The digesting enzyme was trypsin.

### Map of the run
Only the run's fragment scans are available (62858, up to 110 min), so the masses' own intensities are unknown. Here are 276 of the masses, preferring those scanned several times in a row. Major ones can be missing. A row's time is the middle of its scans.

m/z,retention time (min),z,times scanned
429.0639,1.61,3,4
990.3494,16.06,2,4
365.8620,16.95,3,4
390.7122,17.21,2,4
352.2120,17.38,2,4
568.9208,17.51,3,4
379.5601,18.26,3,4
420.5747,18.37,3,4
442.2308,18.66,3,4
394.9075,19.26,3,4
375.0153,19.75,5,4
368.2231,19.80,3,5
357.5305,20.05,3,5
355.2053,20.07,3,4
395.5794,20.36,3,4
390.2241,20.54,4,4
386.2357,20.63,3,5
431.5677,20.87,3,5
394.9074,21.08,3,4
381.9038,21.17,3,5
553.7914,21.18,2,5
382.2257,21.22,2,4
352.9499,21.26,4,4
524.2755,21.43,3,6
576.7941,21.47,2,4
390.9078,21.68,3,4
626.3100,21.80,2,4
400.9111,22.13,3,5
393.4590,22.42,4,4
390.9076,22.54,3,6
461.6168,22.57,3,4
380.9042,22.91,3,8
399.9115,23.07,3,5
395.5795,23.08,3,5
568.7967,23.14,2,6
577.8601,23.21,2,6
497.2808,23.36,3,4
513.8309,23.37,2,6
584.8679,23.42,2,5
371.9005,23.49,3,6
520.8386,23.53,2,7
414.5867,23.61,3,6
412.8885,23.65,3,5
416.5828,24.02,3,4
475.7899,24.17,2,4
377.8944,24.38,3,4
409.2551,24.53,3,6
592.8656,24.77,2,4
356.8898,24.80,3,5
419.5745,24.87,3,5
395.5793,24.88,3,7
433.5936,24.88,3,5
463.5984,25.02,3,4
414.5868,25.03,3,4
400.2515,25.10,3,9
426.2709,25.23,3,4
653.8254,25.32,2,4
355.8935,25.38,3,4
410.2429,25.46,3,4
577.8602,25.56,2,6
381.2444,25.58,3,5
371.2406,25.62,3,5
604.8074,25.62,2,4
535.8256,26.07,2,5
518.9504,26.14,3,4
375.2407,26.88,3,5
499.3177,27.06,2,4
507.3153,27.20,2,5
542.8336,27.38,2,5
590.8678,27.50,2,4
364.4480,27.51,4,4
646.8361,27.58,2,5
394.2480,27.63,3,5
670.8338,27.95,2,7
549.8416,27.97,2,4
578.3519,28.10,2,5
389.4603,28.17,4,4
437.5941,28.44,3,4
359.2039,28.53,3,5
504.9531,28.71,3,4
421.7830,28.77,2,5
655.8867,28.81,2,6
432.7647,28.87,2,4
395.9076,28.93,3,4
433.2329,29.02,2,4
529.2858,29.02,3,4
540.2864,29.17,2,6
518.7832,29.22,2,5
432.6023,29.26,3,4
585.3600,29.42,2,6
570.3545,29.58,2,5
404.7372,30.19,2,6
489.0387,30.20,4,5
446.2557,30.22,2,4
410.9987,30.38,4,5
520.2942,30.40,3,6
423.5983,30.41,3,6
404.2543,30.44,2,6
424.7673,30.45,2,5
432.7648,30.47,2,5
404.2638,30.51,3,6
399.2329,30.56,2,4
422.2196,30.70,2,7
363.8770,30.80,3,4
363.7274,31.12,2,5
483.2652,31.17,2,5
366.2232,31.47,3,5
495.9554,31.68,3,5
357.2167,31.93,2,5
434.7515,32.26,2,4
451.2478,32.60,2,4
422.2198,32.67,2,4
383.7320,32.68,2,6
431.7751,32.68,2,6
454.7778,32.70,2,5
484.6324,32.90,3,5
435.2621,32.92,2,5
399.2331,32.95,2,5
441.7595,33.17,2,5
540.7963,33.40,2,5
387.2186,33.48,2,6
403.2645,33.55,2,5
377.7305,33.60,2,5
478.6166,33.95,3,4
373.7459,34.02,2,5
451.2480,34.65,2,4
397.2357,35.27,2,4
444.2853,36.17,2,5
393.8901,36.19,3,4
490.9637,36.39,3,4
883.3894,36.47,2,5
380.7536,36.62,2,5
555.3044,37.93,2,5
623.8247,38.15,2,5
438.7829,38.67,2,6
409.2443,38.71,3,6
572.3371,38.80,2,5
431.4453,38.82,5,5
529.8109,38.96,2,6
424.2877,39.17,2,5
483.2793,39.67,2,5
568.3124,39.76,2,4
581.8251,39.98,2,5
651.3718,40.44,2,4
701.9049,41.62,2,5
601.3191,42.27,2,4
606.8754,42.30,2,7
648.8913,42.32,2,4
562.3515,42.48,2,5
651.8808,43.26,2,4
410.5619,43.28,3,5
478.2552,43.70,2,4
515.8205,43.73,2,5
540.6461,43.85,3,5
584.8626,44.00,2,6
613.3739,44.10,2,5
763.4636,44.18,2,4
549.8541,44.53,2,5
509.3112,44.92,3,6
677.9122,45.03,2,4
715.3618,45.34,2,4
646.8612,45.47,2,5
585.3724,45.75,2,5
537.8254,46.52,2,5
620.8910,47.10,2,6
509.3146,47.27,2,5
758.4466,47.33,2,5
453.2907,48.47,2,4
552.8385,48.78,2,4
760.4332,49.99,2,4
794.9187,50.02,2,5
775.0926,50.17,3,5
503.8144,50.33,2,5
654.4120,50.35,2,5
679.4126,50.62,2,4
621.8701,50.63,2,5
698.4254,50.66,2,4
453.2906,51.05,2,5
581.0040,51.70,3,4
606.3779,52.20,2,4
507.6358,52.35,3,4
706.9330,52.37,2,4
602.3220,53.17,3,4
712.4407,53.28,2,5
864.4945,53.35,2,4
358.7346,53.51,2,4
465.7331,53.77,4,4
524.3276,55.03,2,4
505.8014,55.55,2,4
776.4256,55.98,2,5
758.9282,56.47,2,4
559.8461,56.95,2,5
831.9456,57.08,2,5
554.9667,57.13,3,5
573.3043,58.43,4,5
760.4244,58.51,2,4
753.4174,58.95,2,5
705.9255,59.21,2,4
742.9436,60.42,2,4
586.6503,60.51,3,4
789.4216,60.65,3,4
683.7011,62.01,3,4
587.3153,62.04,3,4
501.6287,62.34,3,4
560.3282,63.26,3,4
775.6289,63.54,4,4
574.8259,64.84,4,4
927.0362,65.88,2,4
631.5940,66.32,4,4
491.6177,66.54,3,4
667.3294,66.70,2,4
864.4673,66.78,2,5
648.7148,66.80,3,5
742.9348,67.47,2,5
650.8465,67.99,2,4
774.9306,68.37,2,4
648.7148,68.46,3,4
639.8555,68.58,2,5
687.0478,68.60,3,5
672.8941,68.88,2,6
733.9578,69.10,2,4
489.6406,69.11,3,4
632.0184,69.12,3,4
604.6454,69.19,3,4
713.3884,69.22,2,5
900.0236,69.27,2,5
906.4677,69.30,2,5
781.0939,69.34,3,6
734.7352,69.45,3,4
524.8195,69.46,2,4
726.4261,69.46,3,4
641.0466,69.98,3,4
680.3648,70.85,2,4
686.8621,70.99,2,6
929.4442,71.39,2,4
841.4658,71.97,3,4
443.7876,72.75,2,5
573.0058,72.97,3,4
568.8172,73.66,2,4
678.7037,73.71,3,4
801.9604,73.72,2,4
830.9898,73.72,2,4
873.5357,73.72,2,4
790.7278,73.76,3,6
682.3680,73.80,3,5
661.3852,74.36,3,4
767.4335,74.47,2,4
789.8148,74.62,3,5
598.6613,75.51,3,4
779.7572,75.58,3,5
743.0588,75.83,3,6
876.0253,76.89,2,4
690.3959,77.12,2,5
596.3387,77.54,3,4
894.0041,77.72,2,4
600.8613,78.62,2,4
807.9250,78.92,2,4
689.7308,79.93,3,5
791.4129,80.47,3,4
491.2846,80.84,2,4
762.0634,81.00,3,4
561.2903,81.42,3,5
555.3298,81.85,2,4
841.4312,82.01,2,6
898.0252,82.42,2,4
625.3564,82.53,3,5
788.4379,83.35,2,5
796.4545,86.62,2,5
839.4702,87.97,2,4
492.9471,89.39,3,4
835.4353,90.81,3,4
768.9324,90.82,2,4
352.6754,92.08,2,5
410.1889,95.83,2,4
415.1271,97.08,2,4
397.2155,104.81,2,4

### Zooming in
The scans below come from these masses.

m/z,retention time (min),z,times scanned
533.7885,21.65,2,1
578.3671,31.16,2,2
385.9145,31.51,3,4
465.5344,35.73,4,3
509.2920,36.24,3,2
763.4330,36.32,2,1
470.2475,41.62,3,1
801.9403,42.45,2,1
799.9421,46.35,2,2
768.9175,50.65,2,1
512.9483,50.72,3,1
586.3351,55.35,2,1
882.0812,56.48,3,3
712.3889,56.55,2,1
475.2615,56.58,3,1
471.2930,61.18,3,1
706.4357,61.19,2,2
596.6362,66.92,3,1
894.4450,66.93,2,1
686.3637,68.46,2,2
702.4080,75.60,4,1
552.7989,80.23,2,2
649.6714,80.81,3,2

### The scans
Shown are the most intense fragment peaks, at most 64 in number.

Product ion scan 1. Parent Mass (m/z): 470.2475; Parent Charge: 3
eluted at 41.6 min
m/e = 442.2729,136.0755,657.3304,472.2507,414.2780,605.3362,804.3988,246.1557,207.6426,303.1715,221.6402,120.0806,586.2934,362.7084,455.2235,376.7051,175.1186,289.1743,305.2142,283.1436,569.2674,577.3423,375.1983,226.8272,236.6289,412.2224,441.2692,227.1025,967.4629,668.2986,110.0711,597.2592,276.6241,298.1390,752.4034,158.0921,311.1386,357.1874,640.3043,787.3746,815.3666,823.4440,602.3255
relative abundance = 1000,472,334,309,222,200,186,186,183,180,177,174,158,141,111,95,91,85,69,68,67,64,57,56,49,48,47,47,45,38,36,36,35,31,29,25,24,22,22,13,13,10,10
Fragment ions: 175.1186 = y1, 246.1557 = y2, 375.1983 = y3, 472.2507 = y4, 236.6289 = y4^2+, 586.2934 = y5, 657.3304 = y6, 804.3988 = y7, 967.4629 = y8, 442.2729 = b1, 221.6402 = b1^2+, 605.3362 = b2, 303.1715 = b2^2+, 752.4034 = b3, 376.7051 = b3^2+, 823.4440 = b4, 412.2224 = b4^2+, 158.0921 = y1-NH3, 357.1874 = y3-H2O, 455.2235 = y4-NH3, 569.2674 = y5-NH3, 640.3043 = y6-NH3, 787.3746 = y7-NH3, 414.2780 = a1, 577.3423 = a2, 227.1025 = int(PE), 283.1436 = int(YF-CO), 298.1390 = int(PEA), 311.1386 = int(YF), 110.0711 = imm H, 120.0806 = imm F, 136.0755 = imm Y, 305.2142 = intact tag
Peptide call: [+304.2071]-HYFANPEAR
Estimated confidence: almost certain, 99%

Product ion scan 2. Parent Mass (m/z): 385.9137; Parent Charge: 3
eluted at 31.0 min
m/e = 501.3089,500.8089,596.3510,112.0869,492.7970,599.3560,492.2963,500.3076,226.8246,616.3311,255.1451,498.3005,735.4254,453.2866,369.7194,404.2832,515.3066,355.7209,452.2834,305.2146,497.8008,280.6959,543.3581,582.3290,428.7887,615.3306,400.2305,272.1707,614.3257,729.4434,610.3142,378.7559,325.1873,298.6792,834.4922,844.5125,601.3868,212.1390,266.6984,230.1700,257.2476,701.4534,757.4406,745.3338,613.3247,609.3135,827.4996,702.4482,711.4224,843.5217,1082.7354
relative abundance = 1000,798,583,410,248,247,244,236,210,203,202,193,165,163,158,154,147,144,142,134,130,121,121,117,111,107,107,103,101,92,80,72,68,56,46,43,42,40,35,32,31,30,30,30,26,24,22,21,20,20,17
Fragment ions: 272.1707 = y2, 400.2305 = y3, 596.3510 = y5, 298.6792 = y5^2+, 404.2832 = b1, 280.6959 = b2^2+, 378.7559 = b4^2+, 255.1451 = y2-NH3, 735.4254 = y6-NH3, 543.3581 = b2-NH3, 325.1873 = int(PVQ), 112.0869 = imm R-NH3, 305.2146 = intact tag
Peptide call: [+304.2071]-VRPVQPR
Estimated confidence: highly likely, 95%

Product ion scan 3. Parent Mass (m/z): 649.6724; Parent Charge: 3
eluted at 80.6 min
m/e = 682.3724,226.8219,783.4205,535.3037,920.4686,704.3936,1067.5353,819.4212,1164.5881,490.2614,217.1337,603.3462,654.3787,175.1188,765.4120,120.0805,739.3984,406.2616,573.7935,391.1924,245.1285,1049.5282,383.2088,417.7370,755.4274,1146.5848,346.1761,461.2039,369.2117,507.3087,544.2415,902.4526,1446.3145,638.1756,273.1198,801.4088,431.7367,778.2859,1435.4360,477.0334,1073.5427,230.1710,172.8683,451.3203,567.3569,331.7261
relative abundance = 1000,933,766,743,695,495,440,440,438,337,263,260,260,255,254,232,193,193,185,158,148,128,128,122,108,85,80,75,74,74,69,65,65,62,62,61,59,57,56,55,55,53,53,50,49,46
Fragment ions: 175.1188 = y1, 391.1924 = y3, 490.2614 = y4, 603.3462 = y5, 704.3936 = y6, 819.4212 = y7, 920.4686 = y8, 1067.5353 = y9, 1164.5881 = y10, 406.2616 = b1, 535.3037 = b2, 682.3724 = b3, 783.4205 = b4, 273.1198 = y2-NH3, 801.4088 = y7-H2O, 902.4526 = y8-H2O, 1049.5282 = y9-H2O, 1146.5848 = y10-H2O, 573.7935 = y10-H2O^2+, 765.4120 = b4-H2O, 507.3087 = a2, 654.3787 = a3, 755.4274 = a4, 217.1337 = int(PF-CO), 245.1285 = int(PF), 346.1761 = int(FTP), 461.2039 = int(PFTD), 120.0805 = imm F
Peptide call: [+304.2071]-TEFTPFTDTLVTDR
Estimated confidence: almost certain, 99%

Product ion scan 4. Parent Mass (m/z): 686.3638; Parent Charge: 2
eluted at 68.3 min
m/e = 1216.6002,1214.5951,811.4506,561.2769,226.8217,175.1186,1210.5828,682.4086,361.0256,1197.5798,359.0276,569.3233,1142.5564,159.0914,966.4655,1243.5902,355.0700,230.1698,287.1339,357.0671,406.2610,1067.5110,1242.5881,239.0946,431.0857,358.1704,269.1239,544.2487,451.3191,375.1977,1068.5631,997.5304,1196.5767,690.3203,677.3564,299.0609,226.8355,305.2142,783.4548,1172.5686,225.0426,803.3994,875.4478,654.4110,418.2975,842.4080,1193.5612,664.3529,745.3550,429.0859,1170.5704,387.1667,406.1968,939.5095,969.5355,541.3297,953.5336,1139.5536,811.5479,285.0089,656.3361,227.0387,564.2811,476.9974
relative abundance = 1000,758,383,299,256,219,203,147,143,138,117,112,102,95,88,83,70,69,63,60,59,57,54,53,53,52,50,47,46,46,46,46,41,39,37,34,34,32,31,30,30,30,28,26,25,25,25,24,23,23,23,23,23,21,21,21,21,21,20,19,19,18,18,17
Fragment ions: 175.1186 = y1, 375.1977 = y3, 561.2769 = y4, 690.3203 = y5, 803.3994 = y6, 966.4655 = y7, 406.2610 = b1, 569.3233 = b2, 682.4086 = b3, 811.4506 = b4, 997.5304 = b5, 1068.5631 = b6, 287.1339 = y2-NH3, 358.1704 = y3-NH3, 544.2487 = y4-NH3, 541.3297 = a2, 654.4110 = a3, 783.4548 = a4, 969.5355 = a5, 677.3564 = precursor-H2O^2+, 387.1667 = int(EWA), 406.1968 = int(YLE), 159.0914 = imm W, 305.2142 = intact tag
Peptide call: [+304.2071]-TYLEWAER
Estimated confidence: almost certain, 99%

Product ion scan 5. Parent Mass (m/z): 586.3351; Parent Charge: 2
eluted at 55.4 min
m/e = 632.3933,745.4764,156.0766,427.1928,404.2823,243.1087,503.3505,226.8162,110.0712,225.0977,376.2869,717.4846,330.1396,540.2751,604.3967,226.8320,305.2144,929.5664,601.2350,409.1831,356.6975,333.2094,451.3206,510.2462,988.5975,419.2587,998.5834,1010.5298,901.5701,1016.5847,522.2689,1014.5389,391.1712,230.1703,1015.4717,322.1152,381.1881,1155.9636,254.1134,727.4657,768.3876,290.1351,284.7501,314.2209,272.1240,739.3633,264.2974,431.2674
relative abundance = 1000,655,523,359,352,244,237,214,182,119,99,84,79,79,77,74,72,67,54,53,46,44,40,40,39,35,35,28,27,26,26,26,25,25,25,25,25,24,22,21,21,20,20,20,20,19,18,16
Fragment ions: 156.0766 = y1, 243.1087 = y2, 330.1396 = y3, 427.1928 = y4, 540.2751 = y5, 768.3876 = y7, 404.2823 = b1, 503.3505 = b2, 632.3933 = b3, 745.4764 = b4, 929.5664 = b6, 1016.5847 = b7, 225.0977 = y2-H2O, 409.1831 = y4-H2O, 522.2689 = y5-H2O, 727.4657 = b4-H2O, 998.5834 = b7-H2O, 376.2869 = a1, 604.3967 = a3, 717.4846 = a4, 901.5701 = a6, 988.5975 = a7, 254.1134 = int(PSS-H2O), 272.1240 = int(PSS), 110.0712 = imm H, 305.2144 = intact tag
Peptide call: [+304.2071]-VVELPSSH
Estimated confidence: almost certain, 99%

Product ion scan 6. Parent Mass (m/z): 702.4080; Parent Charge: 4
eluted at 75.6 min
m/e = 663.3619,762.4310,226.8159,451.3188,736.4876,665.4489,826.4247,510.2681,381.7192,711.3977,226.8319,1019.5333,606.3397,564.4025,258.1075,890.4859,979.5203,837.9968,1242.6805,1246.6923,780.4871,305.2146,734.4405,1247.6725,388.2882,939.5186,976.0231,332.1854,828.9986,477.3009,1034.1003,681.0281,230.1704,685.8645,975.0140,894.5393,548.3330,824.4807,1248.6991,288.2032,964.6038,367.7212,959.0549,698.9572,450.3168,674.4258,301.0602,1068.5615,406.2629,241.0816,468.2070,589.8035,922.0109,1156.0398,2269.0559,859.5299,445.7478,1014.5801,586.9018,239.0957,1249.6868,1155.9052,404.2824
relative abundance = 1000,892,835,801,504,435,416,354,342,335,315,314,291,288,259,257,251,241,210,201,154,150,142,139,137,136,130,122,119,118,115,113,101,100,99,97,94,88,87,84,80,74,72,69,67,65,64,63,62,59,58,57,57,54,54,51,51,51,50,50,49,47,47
Fragment ions: 451.3188 = y1, 564.4025 = y2, 665.4489 = y3, 736.4876 = y4, 964.6038 = y6, 698.9572 = y7^2+, 780.4871 = y8^2+, 837.9968 = y9^2+, 894.5393 = y10^2+, 959.0549 = y11^2+, 406.2629 = b1, 477.3009 = b2, 606.3397 = b3, 663.3619 = b4, 762.4310 = b5, 890.4859 = b6, 1019.5333 = b7, 922.0109 = b11^2+, 979.5203 = b12^2+, 828.9986 = y9-H2O^2+, 1014.5801 = y12-NH3^2+, 734.4405 = a5, 258.1075 = int(QE), 548.3330 = int(K[+304.2071]D), 711.3977 = int(DYK[+304.2071]), 824.4807 = int(IDYK[+304.2071]), 826.4247 = int(DYK[+304.2071]D), 305.2146 = intact tag
Peptide call: [+304.2071]-TAEGVQEIDYK[+304.2071]DIATLK[+304.2071]
Estimated confidence: almost certain, 99%

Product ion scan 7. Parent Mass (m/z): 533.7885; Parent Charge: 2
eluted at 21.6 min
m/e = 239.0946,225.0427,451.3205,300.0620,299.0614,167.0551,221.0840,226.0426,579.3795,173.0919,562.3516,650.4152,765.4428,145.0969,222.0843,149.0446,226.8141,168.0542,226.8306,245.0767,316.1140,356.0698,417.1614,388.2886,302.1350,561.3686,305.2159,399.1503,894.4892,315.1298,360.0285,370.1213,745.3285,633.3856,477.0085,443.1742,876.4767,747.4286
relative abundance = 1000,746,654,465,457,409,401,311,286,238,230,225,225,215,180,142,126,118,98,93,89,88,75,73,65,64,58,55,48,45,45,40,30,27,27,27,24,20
Fragment ions: 451.3205 = y1, 579.3795 = y2, 650.4152 = y3, 765.4428 = y4, 894.4892 = y5, 173.0919 = b2, 302.1350 = b3, 417.1614 = b4, 561.3686 = y2-H2O, 562.3516 = y2-NH3, 633.3856 = y3-NH3, 747.4286 = y4-H2O, 876.4767 = y5-H2O, 399.1503 = b4-H2O, 145.0969 = a2, 315.1298 = int(DAQ), 316.1140 = int(AED), 305.2159 = intact tag
Peptide call: TAEDAQK[+304.2071]
Estimated confidence: almost certain, 99%

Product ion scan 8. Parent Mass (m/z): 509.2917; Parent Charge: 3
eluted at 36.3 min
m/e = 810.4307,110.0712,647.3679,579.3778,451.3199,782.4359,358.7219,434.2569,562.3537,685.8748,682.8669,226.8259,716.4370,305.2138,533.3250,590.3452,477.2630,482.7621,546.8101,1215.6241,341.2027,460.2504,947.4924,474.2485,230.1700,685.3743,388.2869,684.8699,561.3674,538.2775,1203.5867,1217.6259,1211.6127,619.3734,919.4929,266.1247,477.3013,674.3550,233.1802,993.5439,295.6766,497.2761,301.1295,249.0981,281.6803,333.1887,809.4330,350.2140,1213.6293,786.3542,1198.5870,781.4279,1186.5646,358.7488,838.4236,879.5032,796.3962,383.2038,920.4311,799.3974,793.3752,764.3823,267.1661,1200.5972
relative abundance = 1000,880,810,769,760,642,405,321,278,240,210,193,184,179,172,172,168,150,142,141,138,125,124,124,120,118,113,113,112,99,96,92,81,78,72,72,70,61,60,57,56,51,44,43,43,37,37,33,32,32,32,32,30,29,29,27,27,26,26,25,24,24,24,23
Fragment ions: 451.3199 = y1, 579.3778 = y2, 716.4370 = y3, 358.7219 = y3^2+, 879.5032 = y4, 993.5439 = y6, 497.2761 = y6^2+, 546.8101 = y7^2+, 434.2569 = b1, 533.3250 = b2, 590.3452 = b3, 647.3679 = b4, 810.4307 = b5, 947.4924 = b6, 474.2485 = b6^2+, 538.2775 = b7^2+, 561.3674 = y2-H2O, 281.6803 = y2-NH3^2+, 919.4929 = y5-NH3, 460.2504 = y5-NH3^2+, 562.3537 = a3, 619.3734 = a4, 782.4359 = a5, 266.1247 = int(HQ), 301.1295 = int(YH), 110.0712 = imm H, 305.2138 = intact tag
Peptide call: [+304.2071]-EVGGYHQK[+304.2071]
Estimated confidence: almost certain, 99%

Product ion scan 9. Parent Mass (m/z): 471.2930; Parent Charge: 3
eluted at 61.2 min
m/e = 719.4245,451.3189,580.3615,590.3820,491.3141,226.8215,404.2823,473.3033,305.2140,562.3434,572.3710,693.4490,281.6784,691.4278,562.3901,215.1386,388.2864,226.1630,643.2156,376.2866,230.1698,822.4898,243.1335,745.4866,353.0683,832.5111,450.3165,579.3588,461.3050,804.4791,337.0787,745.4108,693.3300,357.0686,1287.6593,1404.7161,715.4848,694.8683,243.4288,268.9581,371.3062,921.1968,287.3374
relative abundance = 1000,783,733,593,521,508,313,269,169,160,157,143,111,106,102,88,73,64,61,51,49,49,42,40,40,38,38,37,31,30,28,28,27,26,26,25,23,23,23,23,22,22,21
Fragment ions: 451.3189 = y1, 226.1630 = y1^2+, 580.3615 = y2, 693.4490 = y3, 822.4898 = y4, 404.2823 = b1, 491.3141 = b2, 590.3820 = b3, 719.4245 = b4, 832.5111 = b5, 281.6784 = y2-H2O^2+, 804.4791 = y4-H2O, 473.3033 = b2-H2O, 572.3710 = b3-H2O, 376.2866 = a1, 562.3901 = a3, 691.4278 = a4, 215.1386 = int(EL-CO), 243.1335 = int(EL), 305.2140 = intact tag
Peptide call: [+304.2071]-VSVELEK[+304.2071]
Estimated confidence: about even, 60%
Next best: [+304.2071]-VSVEIEK[+304.2071] (less likely, 35%)

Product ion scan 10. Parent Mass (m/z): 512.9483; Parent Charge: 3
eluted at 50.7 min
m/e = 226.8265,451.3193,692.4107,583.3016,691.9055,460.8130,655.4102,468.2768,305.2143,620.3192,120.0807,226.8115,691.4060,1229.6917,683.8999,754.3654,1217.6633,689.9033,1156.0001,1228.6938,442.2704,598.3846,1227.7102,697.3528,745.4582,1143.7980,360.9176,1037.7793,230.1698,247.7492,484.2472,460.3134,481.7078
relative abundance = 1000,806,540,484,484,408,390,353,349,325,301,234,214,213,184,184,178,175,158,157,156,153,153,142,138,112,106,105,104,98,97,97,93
Fragment ions: 451.3193 = y1, 598.3846 = y2, 655.4102 = y3, 468.2768 = b1, 583.3016 = b2, 697.3528 = b3, 754.3654 = b4, 120.0807 = imm F, 305.2143 = intact tag
Peptide call: [+304.2071]-YDNGQGFK[+304.2071]
Estimated confidence: almost certain, 99%

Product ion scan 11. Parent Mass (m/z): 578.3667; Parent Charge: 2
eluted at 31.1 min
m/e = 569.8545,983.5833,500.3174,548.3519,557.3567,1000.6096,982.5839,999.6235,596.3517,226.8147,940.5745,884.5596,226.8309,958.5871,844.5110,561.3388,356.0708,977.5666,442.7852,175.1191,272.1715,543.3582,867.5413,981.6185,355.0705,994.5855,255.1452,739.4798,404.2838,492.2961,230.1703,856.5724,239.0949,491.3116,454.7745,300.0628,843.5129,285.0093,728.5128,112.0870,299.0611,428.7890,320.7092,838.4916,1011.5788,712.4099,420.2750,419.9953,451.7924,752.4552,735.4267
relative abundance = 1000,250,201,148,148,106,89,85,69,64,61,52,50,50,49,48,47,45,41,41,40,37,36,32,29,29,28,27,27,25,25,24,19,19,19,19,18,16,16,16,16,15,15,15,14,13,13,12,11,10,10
Same neutral mass as scan 2, at another charge and at about the same time. Recurring here: that scan's b1, y2 and y5.
Fragment ions: 175.1191 = y1, 272.1715 = y2, 596.3517 = y5, 752.4552 = y6, 404.2838 = b1, 884.5596 = b5, 442.7852 = b5^2+, 981.6185 = b6, 491.3116 = b6^2+, 255.1452 = y2-NH3, 735.4267 = y6-NH3, 543.3582 = b2-NH3, 739.4798 = b4-NH3, 867.5413 = b5-NH3, 856.5724 = a5, 569.8545 = precursor-NH3^2+, 112.0870 = imm R-NH3
Peptide call: [+304.2071]-VRPVQPR
Estimated confidence: highly likely, 90%

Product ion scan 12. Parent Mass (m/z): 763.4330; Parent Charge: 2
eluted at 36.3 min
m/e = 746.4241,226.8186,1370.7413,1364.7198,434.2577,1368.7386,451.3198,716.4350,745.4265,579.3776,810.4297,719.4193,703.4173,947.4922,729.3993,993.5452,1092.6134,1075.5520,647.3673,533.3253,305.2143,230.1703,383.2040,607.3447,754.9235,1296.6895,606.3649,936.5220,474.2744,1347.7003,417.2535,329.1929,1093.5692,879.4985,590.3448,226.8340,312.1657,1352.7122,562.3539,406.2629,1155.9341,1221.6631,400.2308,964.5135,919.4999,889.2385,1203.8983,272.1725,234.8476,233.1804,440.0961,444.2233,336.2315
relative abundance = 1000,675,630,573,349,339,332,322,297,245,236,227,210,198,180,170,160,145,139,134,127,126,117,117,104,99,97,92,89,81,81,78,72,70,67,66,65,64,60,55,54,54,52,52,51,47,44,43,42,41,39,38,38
The same neutral mass as scan 8, at another charge and at about the same time. Shared peaks include scan 8's b4, b5, b6, y1, y2, y3, y4 and y6.
Fragment ions: 451.3198 = y1, 579.3776 = y2, 716.4350 = y3, 879.4985 = y4, 936.5220 = y5, 993.5452 = y6, 1092.6134 = y7, 434.2577 = b1, 533.3253 = b2, 590.3448 = b3, 647.3673 = b4, 810.4297 = b5, 947.4922 = b6, 1075.5520 = b7, 919.4999 = y5-NH3, 406.2629 = a1, 562.3539 = a3, 754.9235 = precursor-NH3^2+, 305.2143 = intact tag
Peptide call: [+304.2071]-EVGGYHQK[+304.2071]
Estimated confidence: almost certain, 99%

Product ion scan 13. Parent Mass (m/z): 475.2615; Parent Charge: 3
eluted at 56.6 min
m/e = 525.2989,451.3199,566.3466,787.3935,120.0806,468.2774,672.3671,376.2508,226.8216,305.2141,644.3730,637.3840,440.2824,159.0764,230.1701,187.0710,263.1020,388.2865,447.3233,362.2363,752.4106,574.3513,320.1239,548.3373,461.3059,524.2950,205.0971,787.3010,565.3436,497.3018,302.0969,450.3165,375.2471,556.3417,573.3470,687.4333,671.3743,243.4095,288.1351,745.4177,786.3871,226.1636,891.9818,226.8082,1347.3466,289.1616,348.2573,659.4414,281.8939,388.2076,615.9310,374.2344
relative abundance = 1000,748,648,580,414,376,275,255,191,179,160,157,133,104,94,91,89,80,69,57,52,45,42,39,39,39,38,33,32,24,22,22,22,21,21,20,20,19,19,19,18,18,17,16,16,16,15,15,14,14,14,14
Fragment ions: 451.3199 = y1, 226.1636 = y1^2+, 566.3466 = y2, 637.3840 = y3, 752.4106 = y4, 468.2774 = b1, 525.2989 = b2, 672.3671 = b3, 787.3935 = b4, 548.3373 = y2-H2O, 440.2824 = a1, 497.3018 = a2, 644.3730 = a3, 159.0764 = int(DA-CO), 187.0710 = int(DA), 205.0971 = int(GF), 263.1020 = int(FD), 302.0969 = int(DAD), 320.1239 = int(GFD), 120.0806 = imm F, 305.2141 = intact tag
Peptide call: [+304.2071]-YGFDADK[+304.2071]
Estimated confidence: almost certain, 99%

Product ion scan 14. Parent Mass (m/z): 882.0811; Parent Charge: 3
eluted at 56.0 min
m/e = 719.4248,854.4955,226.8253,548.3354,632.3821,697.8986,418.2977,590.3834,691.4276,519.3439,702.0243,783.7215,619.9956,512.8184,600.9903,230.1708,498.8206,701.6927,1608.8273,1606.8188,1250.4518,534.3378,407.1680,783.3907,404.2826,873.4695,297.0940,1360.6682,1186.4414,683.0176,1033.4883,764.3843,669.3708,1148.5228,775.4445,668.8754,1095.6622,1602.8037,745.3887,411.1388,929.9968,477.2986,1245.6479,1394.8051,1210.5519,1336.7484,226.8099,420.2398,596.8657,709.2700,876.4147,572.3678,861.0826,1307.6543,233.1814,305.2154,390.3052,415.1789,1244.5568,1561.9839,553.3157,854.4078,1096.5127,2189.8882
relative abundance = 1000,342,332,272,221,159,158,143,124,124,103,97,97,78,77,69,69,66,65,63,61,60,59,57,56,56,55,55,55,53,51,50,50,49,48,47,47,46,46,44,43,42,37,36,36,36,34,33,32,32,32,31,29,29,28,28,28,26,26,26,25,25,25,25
Fragment ions: 297.0940 = y2, 411.1388 = y4, 1250.4518 = y13, 477.2986 = b3^2+, 512.8184 = b4^2+, 1095.6622 = b5, 548.3354 = b5^2+, 596.8657 = b6^2+, 632.3821 = b7^2+, 1394.8051 = b8, 697.8986 = b8^2+, 1186.4414 = y13-CH4SO, 876.4147 = precursor-NH3^3+, 305.2154 = intact tag
Peptide call: [+304.2071]-K[+304.2071]ESAAPAMPGHDGMGGMGGM[+15.9949]M
Estimated confidence: about even, 55%
Next best: [+304.2071]-K[+304.2071]ESAAPAMPGHDGMGGMGGMM[+15.9949] (less likely, 35%)

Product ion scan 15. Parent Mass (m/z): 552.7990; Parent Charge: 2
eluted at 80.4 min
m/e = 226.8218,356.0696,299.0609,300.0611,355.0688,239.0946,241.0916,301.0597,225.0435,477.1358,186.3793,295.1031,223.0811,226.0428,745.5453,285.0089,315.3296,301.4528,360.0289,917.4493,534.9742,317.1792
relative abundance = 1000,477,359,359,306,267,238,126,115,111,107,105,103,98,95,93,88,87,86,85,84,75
Fragment ions: no ion series assigned
Peptide call: unknown

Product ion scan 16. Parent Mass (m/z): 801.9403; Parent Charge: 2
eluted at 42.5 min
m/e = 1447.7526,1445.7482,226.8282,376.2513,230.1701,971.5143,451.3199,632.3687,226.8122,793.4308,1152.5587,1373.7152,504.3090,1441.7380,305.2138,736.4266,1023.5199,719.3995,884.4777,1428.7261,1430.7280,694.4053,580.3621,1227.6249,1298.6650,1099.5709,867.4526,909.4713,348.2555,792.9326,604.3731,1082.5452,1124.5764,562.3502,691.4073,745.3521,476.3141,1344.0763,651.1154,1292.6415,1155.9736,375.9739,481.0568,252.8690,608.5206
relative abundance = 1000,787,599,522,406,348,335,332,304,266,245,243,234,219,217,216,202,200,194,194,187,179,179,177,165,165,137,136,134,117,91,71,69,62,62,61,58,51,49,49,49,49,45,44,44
Fragment ions: 451.3199 = y1, 580.3621 = y2, 694.4053 = y3, 884.4777 = y4, 971.5143 = y5, 1099.5709 = y6, 1227.6249 = y7, 376.2513 = b1, 504.3090 = b2, 632.3687 = b3, 719.3995 = b4, 909.4713 = b5, 1023.5199 = b6, 1152.5587 = b7, 562.3502 = y2-H2O, 867.4526 = y4-NH3, 1082.5452 = y6-NH3, 348.2555 = a1, 476.3141 = a2, 604.3731 = a3, 691.4073 = a4, 792.9326 = precursor-H2O^2+, 793.4308 = precursor-NH3^2+, 305.2138 = intact tag
Peptide call: [+304.2071]-AQQSW[+3.9949]NEK[+304.2071]
Estimated confidence: highly likely, 90%

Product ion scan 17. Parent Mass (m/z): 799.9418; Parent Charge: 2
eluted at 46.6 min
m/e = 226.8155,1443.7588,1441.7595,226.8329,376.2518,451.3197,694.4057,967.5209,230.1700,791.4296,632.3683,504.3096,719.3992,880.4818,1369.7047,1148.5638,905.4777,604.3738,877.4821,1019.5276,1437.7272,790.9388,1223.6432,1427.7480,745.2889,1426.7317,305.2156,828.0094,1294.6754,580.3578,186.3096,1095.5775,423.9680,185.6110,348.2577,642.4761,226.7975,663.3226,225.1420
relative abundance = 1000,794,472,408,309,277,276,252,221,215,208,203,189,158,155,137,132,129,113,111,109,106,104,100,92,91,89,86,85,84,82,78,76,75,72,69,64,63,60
Relative to scan 16, the neutral mass is about 4.00 Da lighter. Shared peaks include that scan's b1, b2, b3, b4, y1, y2 and y3. Moved by the same mass: that scan's b5 to 905.4777, b6 to 1019.5276, b7 to 1148.5638, y4 to 880.4818, y5 to 967.5209.
Fragment ions: 451.3197 = y1, 580.3578 = y2, 694.4057 = y3, 880.4818 = y4, 967.5209 = y5, 1095.5775 = y6, 1223.6432 = y7, 376.2518 = b1, 504.3096 = b2, 632.3683 = b3, 719.3992 = b4, 905.4777 = b5, 1019.5276 = b6, 1148.5638 = b7, 348.2577 = a1, 604.3738 = a3, 877.4821 = a5, 790.9388 = precursor-H2O^2+, 791.4296 = precursor-NH3^2+, 305.2156 = intact tag
Peptide call: [+304.2071]-AQQSWNEK[+304.2071]
Estimated confidence: almost certain, 99%

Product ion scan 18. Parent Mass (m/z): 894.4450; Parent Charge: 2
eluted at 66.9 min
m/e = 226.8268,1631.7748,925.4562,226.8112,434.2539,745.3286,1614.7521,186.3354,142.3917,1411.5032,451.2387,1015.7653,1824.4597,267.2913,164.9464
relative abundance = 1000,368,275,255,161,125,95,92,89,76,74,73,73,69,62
Fragment ions: no ion series assigned
Peptide call: unknown

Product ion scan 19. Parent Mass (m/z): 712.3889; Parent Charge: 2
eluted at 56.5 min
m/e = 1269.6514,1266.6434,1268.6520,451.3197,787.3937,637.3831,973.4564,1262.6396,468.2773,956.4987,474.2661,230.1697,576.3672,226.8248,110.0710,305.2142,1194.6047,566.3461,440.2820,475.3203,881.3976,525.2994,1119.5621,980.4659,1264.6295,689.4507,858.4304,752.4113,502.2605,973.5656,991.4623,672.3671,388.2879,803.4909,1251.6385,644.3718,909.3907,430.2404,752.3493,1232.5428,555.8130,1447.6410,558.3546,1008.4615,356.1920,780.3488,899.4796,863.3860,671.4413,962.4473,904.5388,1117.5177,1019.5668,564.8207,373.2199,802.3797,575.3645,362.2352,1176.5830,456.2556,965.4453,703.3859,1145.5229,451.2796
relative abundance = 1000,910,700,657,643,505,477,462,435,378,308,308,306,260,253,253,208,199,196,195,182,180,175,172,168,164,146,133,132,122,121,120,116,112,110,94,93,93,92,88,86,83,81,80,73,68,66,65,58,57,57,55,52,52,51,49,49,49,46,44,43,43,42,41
The same neutral mass as scan 13, at another charge and at about the same time. Recurring here: that scan's b1, b2, b3, b4, y1, y2, y3 and y4.
Fragment ions: 451.3197 = y1, 566.3461 = y2, 637.3831 = y3, 752.4113 = y4, 899.4796 = y5, 956.4987 = y6, 468.2773 = b1, 525.2994 = b2, 672.3671 = b3, 787.3937 = b4, 858.4304 = b5, 973.4564 = b6, 440.2820 = a1, 644.3718 = a3, 703.3859 = precursor-H2O^2+, 305.2142 = intact tag
Peptide call: [+304.2071]-YGFDADK[+304.2071]
Estimated confidence: almost certain, 99%

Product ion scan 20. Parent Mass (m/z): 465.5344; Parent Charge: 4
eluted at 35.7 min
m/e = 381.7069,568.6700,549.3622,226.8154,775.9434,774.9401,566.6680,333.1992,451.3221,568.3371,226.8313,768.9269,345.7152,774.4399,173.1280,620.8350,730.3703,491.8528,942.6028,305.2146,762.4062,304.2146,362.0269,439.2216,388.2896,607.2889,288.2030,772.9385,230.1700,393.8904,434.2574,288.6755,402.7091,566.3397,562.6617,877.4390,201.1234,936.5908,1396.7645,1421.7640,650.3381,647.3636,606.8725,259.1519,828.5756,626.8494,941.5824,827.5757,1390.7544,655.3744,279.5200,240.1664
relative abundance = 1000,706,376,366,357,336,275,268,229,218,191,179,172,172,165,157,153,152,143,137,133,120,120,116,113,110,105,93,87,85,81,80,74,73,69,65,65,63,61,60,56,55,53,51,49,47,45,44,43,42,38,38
Fragment ions: 451.3221 = y1, 491.8528 = y3^2+, 549.3622 = y4^2+, 606.8725 = y5^2+, 288.6755 = b2^2+, 762.4062 = b4, 381.7069 = b4^2+, 877.4390 = b5, 439.2216 = b5^2+, 655.3744 = b6^2+, 305.2146 = intact tag
Peptide call: [+304.2071]-RDAN[+0.9840]DK[+304.2071]VK[+304.2071]
Estimated confidence: almost certain, 99%

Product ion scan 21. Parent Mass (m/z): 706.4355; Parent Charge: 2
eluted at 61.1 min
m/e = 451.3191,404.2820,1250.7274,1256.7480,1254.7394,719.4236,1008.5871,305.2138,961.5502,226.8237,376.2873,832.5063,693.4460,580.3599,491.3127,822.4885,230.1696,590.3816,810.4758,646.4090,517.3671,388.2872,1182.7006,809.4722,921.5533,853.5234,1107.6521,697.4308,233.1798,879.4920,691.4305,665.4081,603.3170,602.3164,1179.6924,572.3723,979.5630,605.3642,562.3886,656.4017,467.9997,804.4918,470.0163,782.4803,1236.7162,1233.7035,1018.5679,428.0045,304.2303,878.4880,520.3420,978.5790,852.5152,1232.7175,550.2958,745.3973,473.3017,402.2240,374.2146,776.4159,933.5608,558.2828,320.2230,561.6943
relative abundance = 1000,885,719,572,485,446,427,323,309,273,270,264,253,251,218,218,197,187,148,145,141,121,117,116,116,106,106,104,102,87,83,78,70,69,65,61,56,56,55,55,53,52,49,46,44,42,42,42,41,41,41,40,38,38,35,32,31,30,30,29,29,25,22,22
Fragment ions: 451.3191 = y1, 580.3599 = y2, 693.4460 = y3, 822.4885 = y4, 921.5533 = y5, 1008.5871 = y6, 404.2820 = b1, 491.3127 = b2, 590.3816 = b3, 719.4236 = b4, 832.5063 = b5, 961.5502 = b6, 473.3017 = b2-H2O, 572.3723 = b3-H2O, 376.2873 = a1, 562.3886 = a3, 691.4305 = a4, 933.5608 = a6, 697.4308 = precursor-H2O^2+, 305.2138 = intact tag
Peptide call: [+304.2071]-VSVELEK[+304.2071]
Estimated confidence: about even, 60%
Next best: [+304.2071]-VSVEIEK[+304.2071] (less likely, 35%)

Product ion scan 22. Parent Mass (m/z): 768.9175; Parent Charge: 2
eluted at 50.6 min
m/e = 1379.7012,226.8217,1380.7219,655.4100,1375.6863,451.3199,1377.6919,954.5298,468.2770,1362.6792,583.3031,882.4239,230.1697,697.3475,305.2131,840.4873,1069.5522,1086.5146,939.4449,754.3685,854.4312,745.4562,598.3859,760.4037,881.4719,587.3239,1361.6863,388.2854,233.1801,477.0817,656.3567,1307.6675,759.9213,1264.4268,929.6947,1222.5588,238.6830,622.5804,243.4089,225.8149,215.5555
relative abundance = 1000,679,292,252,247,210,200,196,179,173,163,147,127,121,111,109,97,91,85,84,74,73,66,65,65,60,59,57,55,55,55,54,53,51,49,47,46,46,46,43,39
The same neutral mass as scan 10, in a different charge state and at about the same time. Shared peaks include that scan's b1, b2, b3, b4, y1, y2 and y3.
Fragment ions: 451.3199 = y1, 598.3859 = y2, 655.4100 = y3, 840.4873 = y5, 954.5298 = y6, 1069.5522 = y7, 468.2770 = b1, 583.3031 = b2, 697.3475 = b3, 754.3685 = b4, 882.4239 = b5, 939.4449 = b6, 1086.5146 = b7, 854.4312 = a5, 760.4037 = precursor-NH3^2+, 305.2131 = intact tag
Peptide call: [+304.2071]-YDNGQGFK[+304.2071]
Estimated confidence: almost certain, 99%

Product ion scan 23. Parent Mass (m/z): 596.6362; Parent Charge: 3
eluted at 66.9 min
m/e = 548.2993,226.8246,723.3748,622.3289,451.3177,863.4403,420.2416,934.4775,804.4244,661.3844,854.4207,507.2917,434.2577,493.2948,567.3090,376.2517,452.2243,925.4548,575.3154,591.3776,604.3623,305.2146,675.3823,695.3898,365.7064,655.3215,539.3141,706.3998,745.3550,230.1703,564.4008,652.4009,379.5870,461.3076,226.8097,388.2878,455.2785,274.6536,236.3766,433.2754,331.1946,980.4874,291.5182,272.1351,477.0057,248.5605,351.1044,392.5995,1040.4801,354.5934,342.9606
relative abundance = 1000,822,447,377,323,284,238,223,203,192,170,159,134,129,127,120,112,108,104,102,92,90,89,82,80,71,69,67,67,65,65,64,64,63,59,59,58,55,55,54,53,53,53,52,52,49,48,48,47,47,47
Fragment ions: 452.2243 = y3, 622.3289 = y5, 723.3748 = y6, 854.4207 = y7, 925.4548 = y8, 1040.4801 = y9, 434.2577 = b1, 548.2993 = b2, 661.3844 = b3, 863.4403 = b5, 934.4775 = b6, 272.1351 = y2-NH3, 305.2146 = intact tag
Peptide call: [+304.2071]-ENISDAMTGLYNR
Estimated confidence: almost certain, 99%

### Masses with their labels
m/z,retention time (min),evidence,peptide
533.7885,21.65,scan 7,TAEDAQK[+304.2071]
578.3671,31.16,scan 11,[+304.2071]-VRPVQPR
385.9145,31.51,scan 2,[+304.2071]-VRPVQPR
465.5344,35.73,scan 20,[+304.2071]-RDAN[+0.9840]DK[+304.2071]VK[+304.2071]
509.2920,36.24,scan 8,[+304.2071]-EVGGYHQK[+304.2071]
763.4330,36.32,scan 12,[+304.2071]-EVGGYHQK[+304.2071]
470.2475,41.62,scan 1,[+304.2071]-HYFANPEAR
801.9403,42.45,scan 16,[+304.2071]-AQQSW[+3.9949]NEK[+304.2071]
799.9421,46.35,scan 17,[+304.2071]-AQQSWNEK[+304.2071]
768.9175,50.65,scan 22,[+304.2071]-YDNGQGFK[+304.2071]
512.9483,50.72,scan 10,[+304.2071]-YDNGQGFK[+304.2071]
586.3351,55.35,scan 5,[+304.2071]-VVELPSSH
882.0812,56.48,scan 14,[+304.2071]-K[+304.2071]ESAAPAMPGHDGMGGMGGM[+15.9949]M (site uncertain)
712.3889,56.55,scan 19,[+304.2071]-YGFDADK[+304.2071]
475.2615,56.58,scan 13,[+304.2071]-YGFDADK[+304.2071]
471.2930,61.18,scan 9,[+304.2071]-VSVELEK[+304.2071] (I or L uncertain)
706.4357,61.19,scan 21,[+304.2071]-VSVELEK[+304.2071] (I or L uncertain)
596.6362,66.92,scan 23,[+304.2071]-ENISDAMTGLYNR
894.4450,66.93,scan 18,no label
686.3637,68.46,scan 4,[+304.2071]-TYLEWAER
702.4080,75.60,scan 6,[+304.2071]-TAEGVQEIDYK[+304.2071]DIATLK[+304.2071]
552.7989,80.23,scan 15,no label
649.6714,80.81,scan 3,[+304.2071]-TEFTPFTDTLVTDR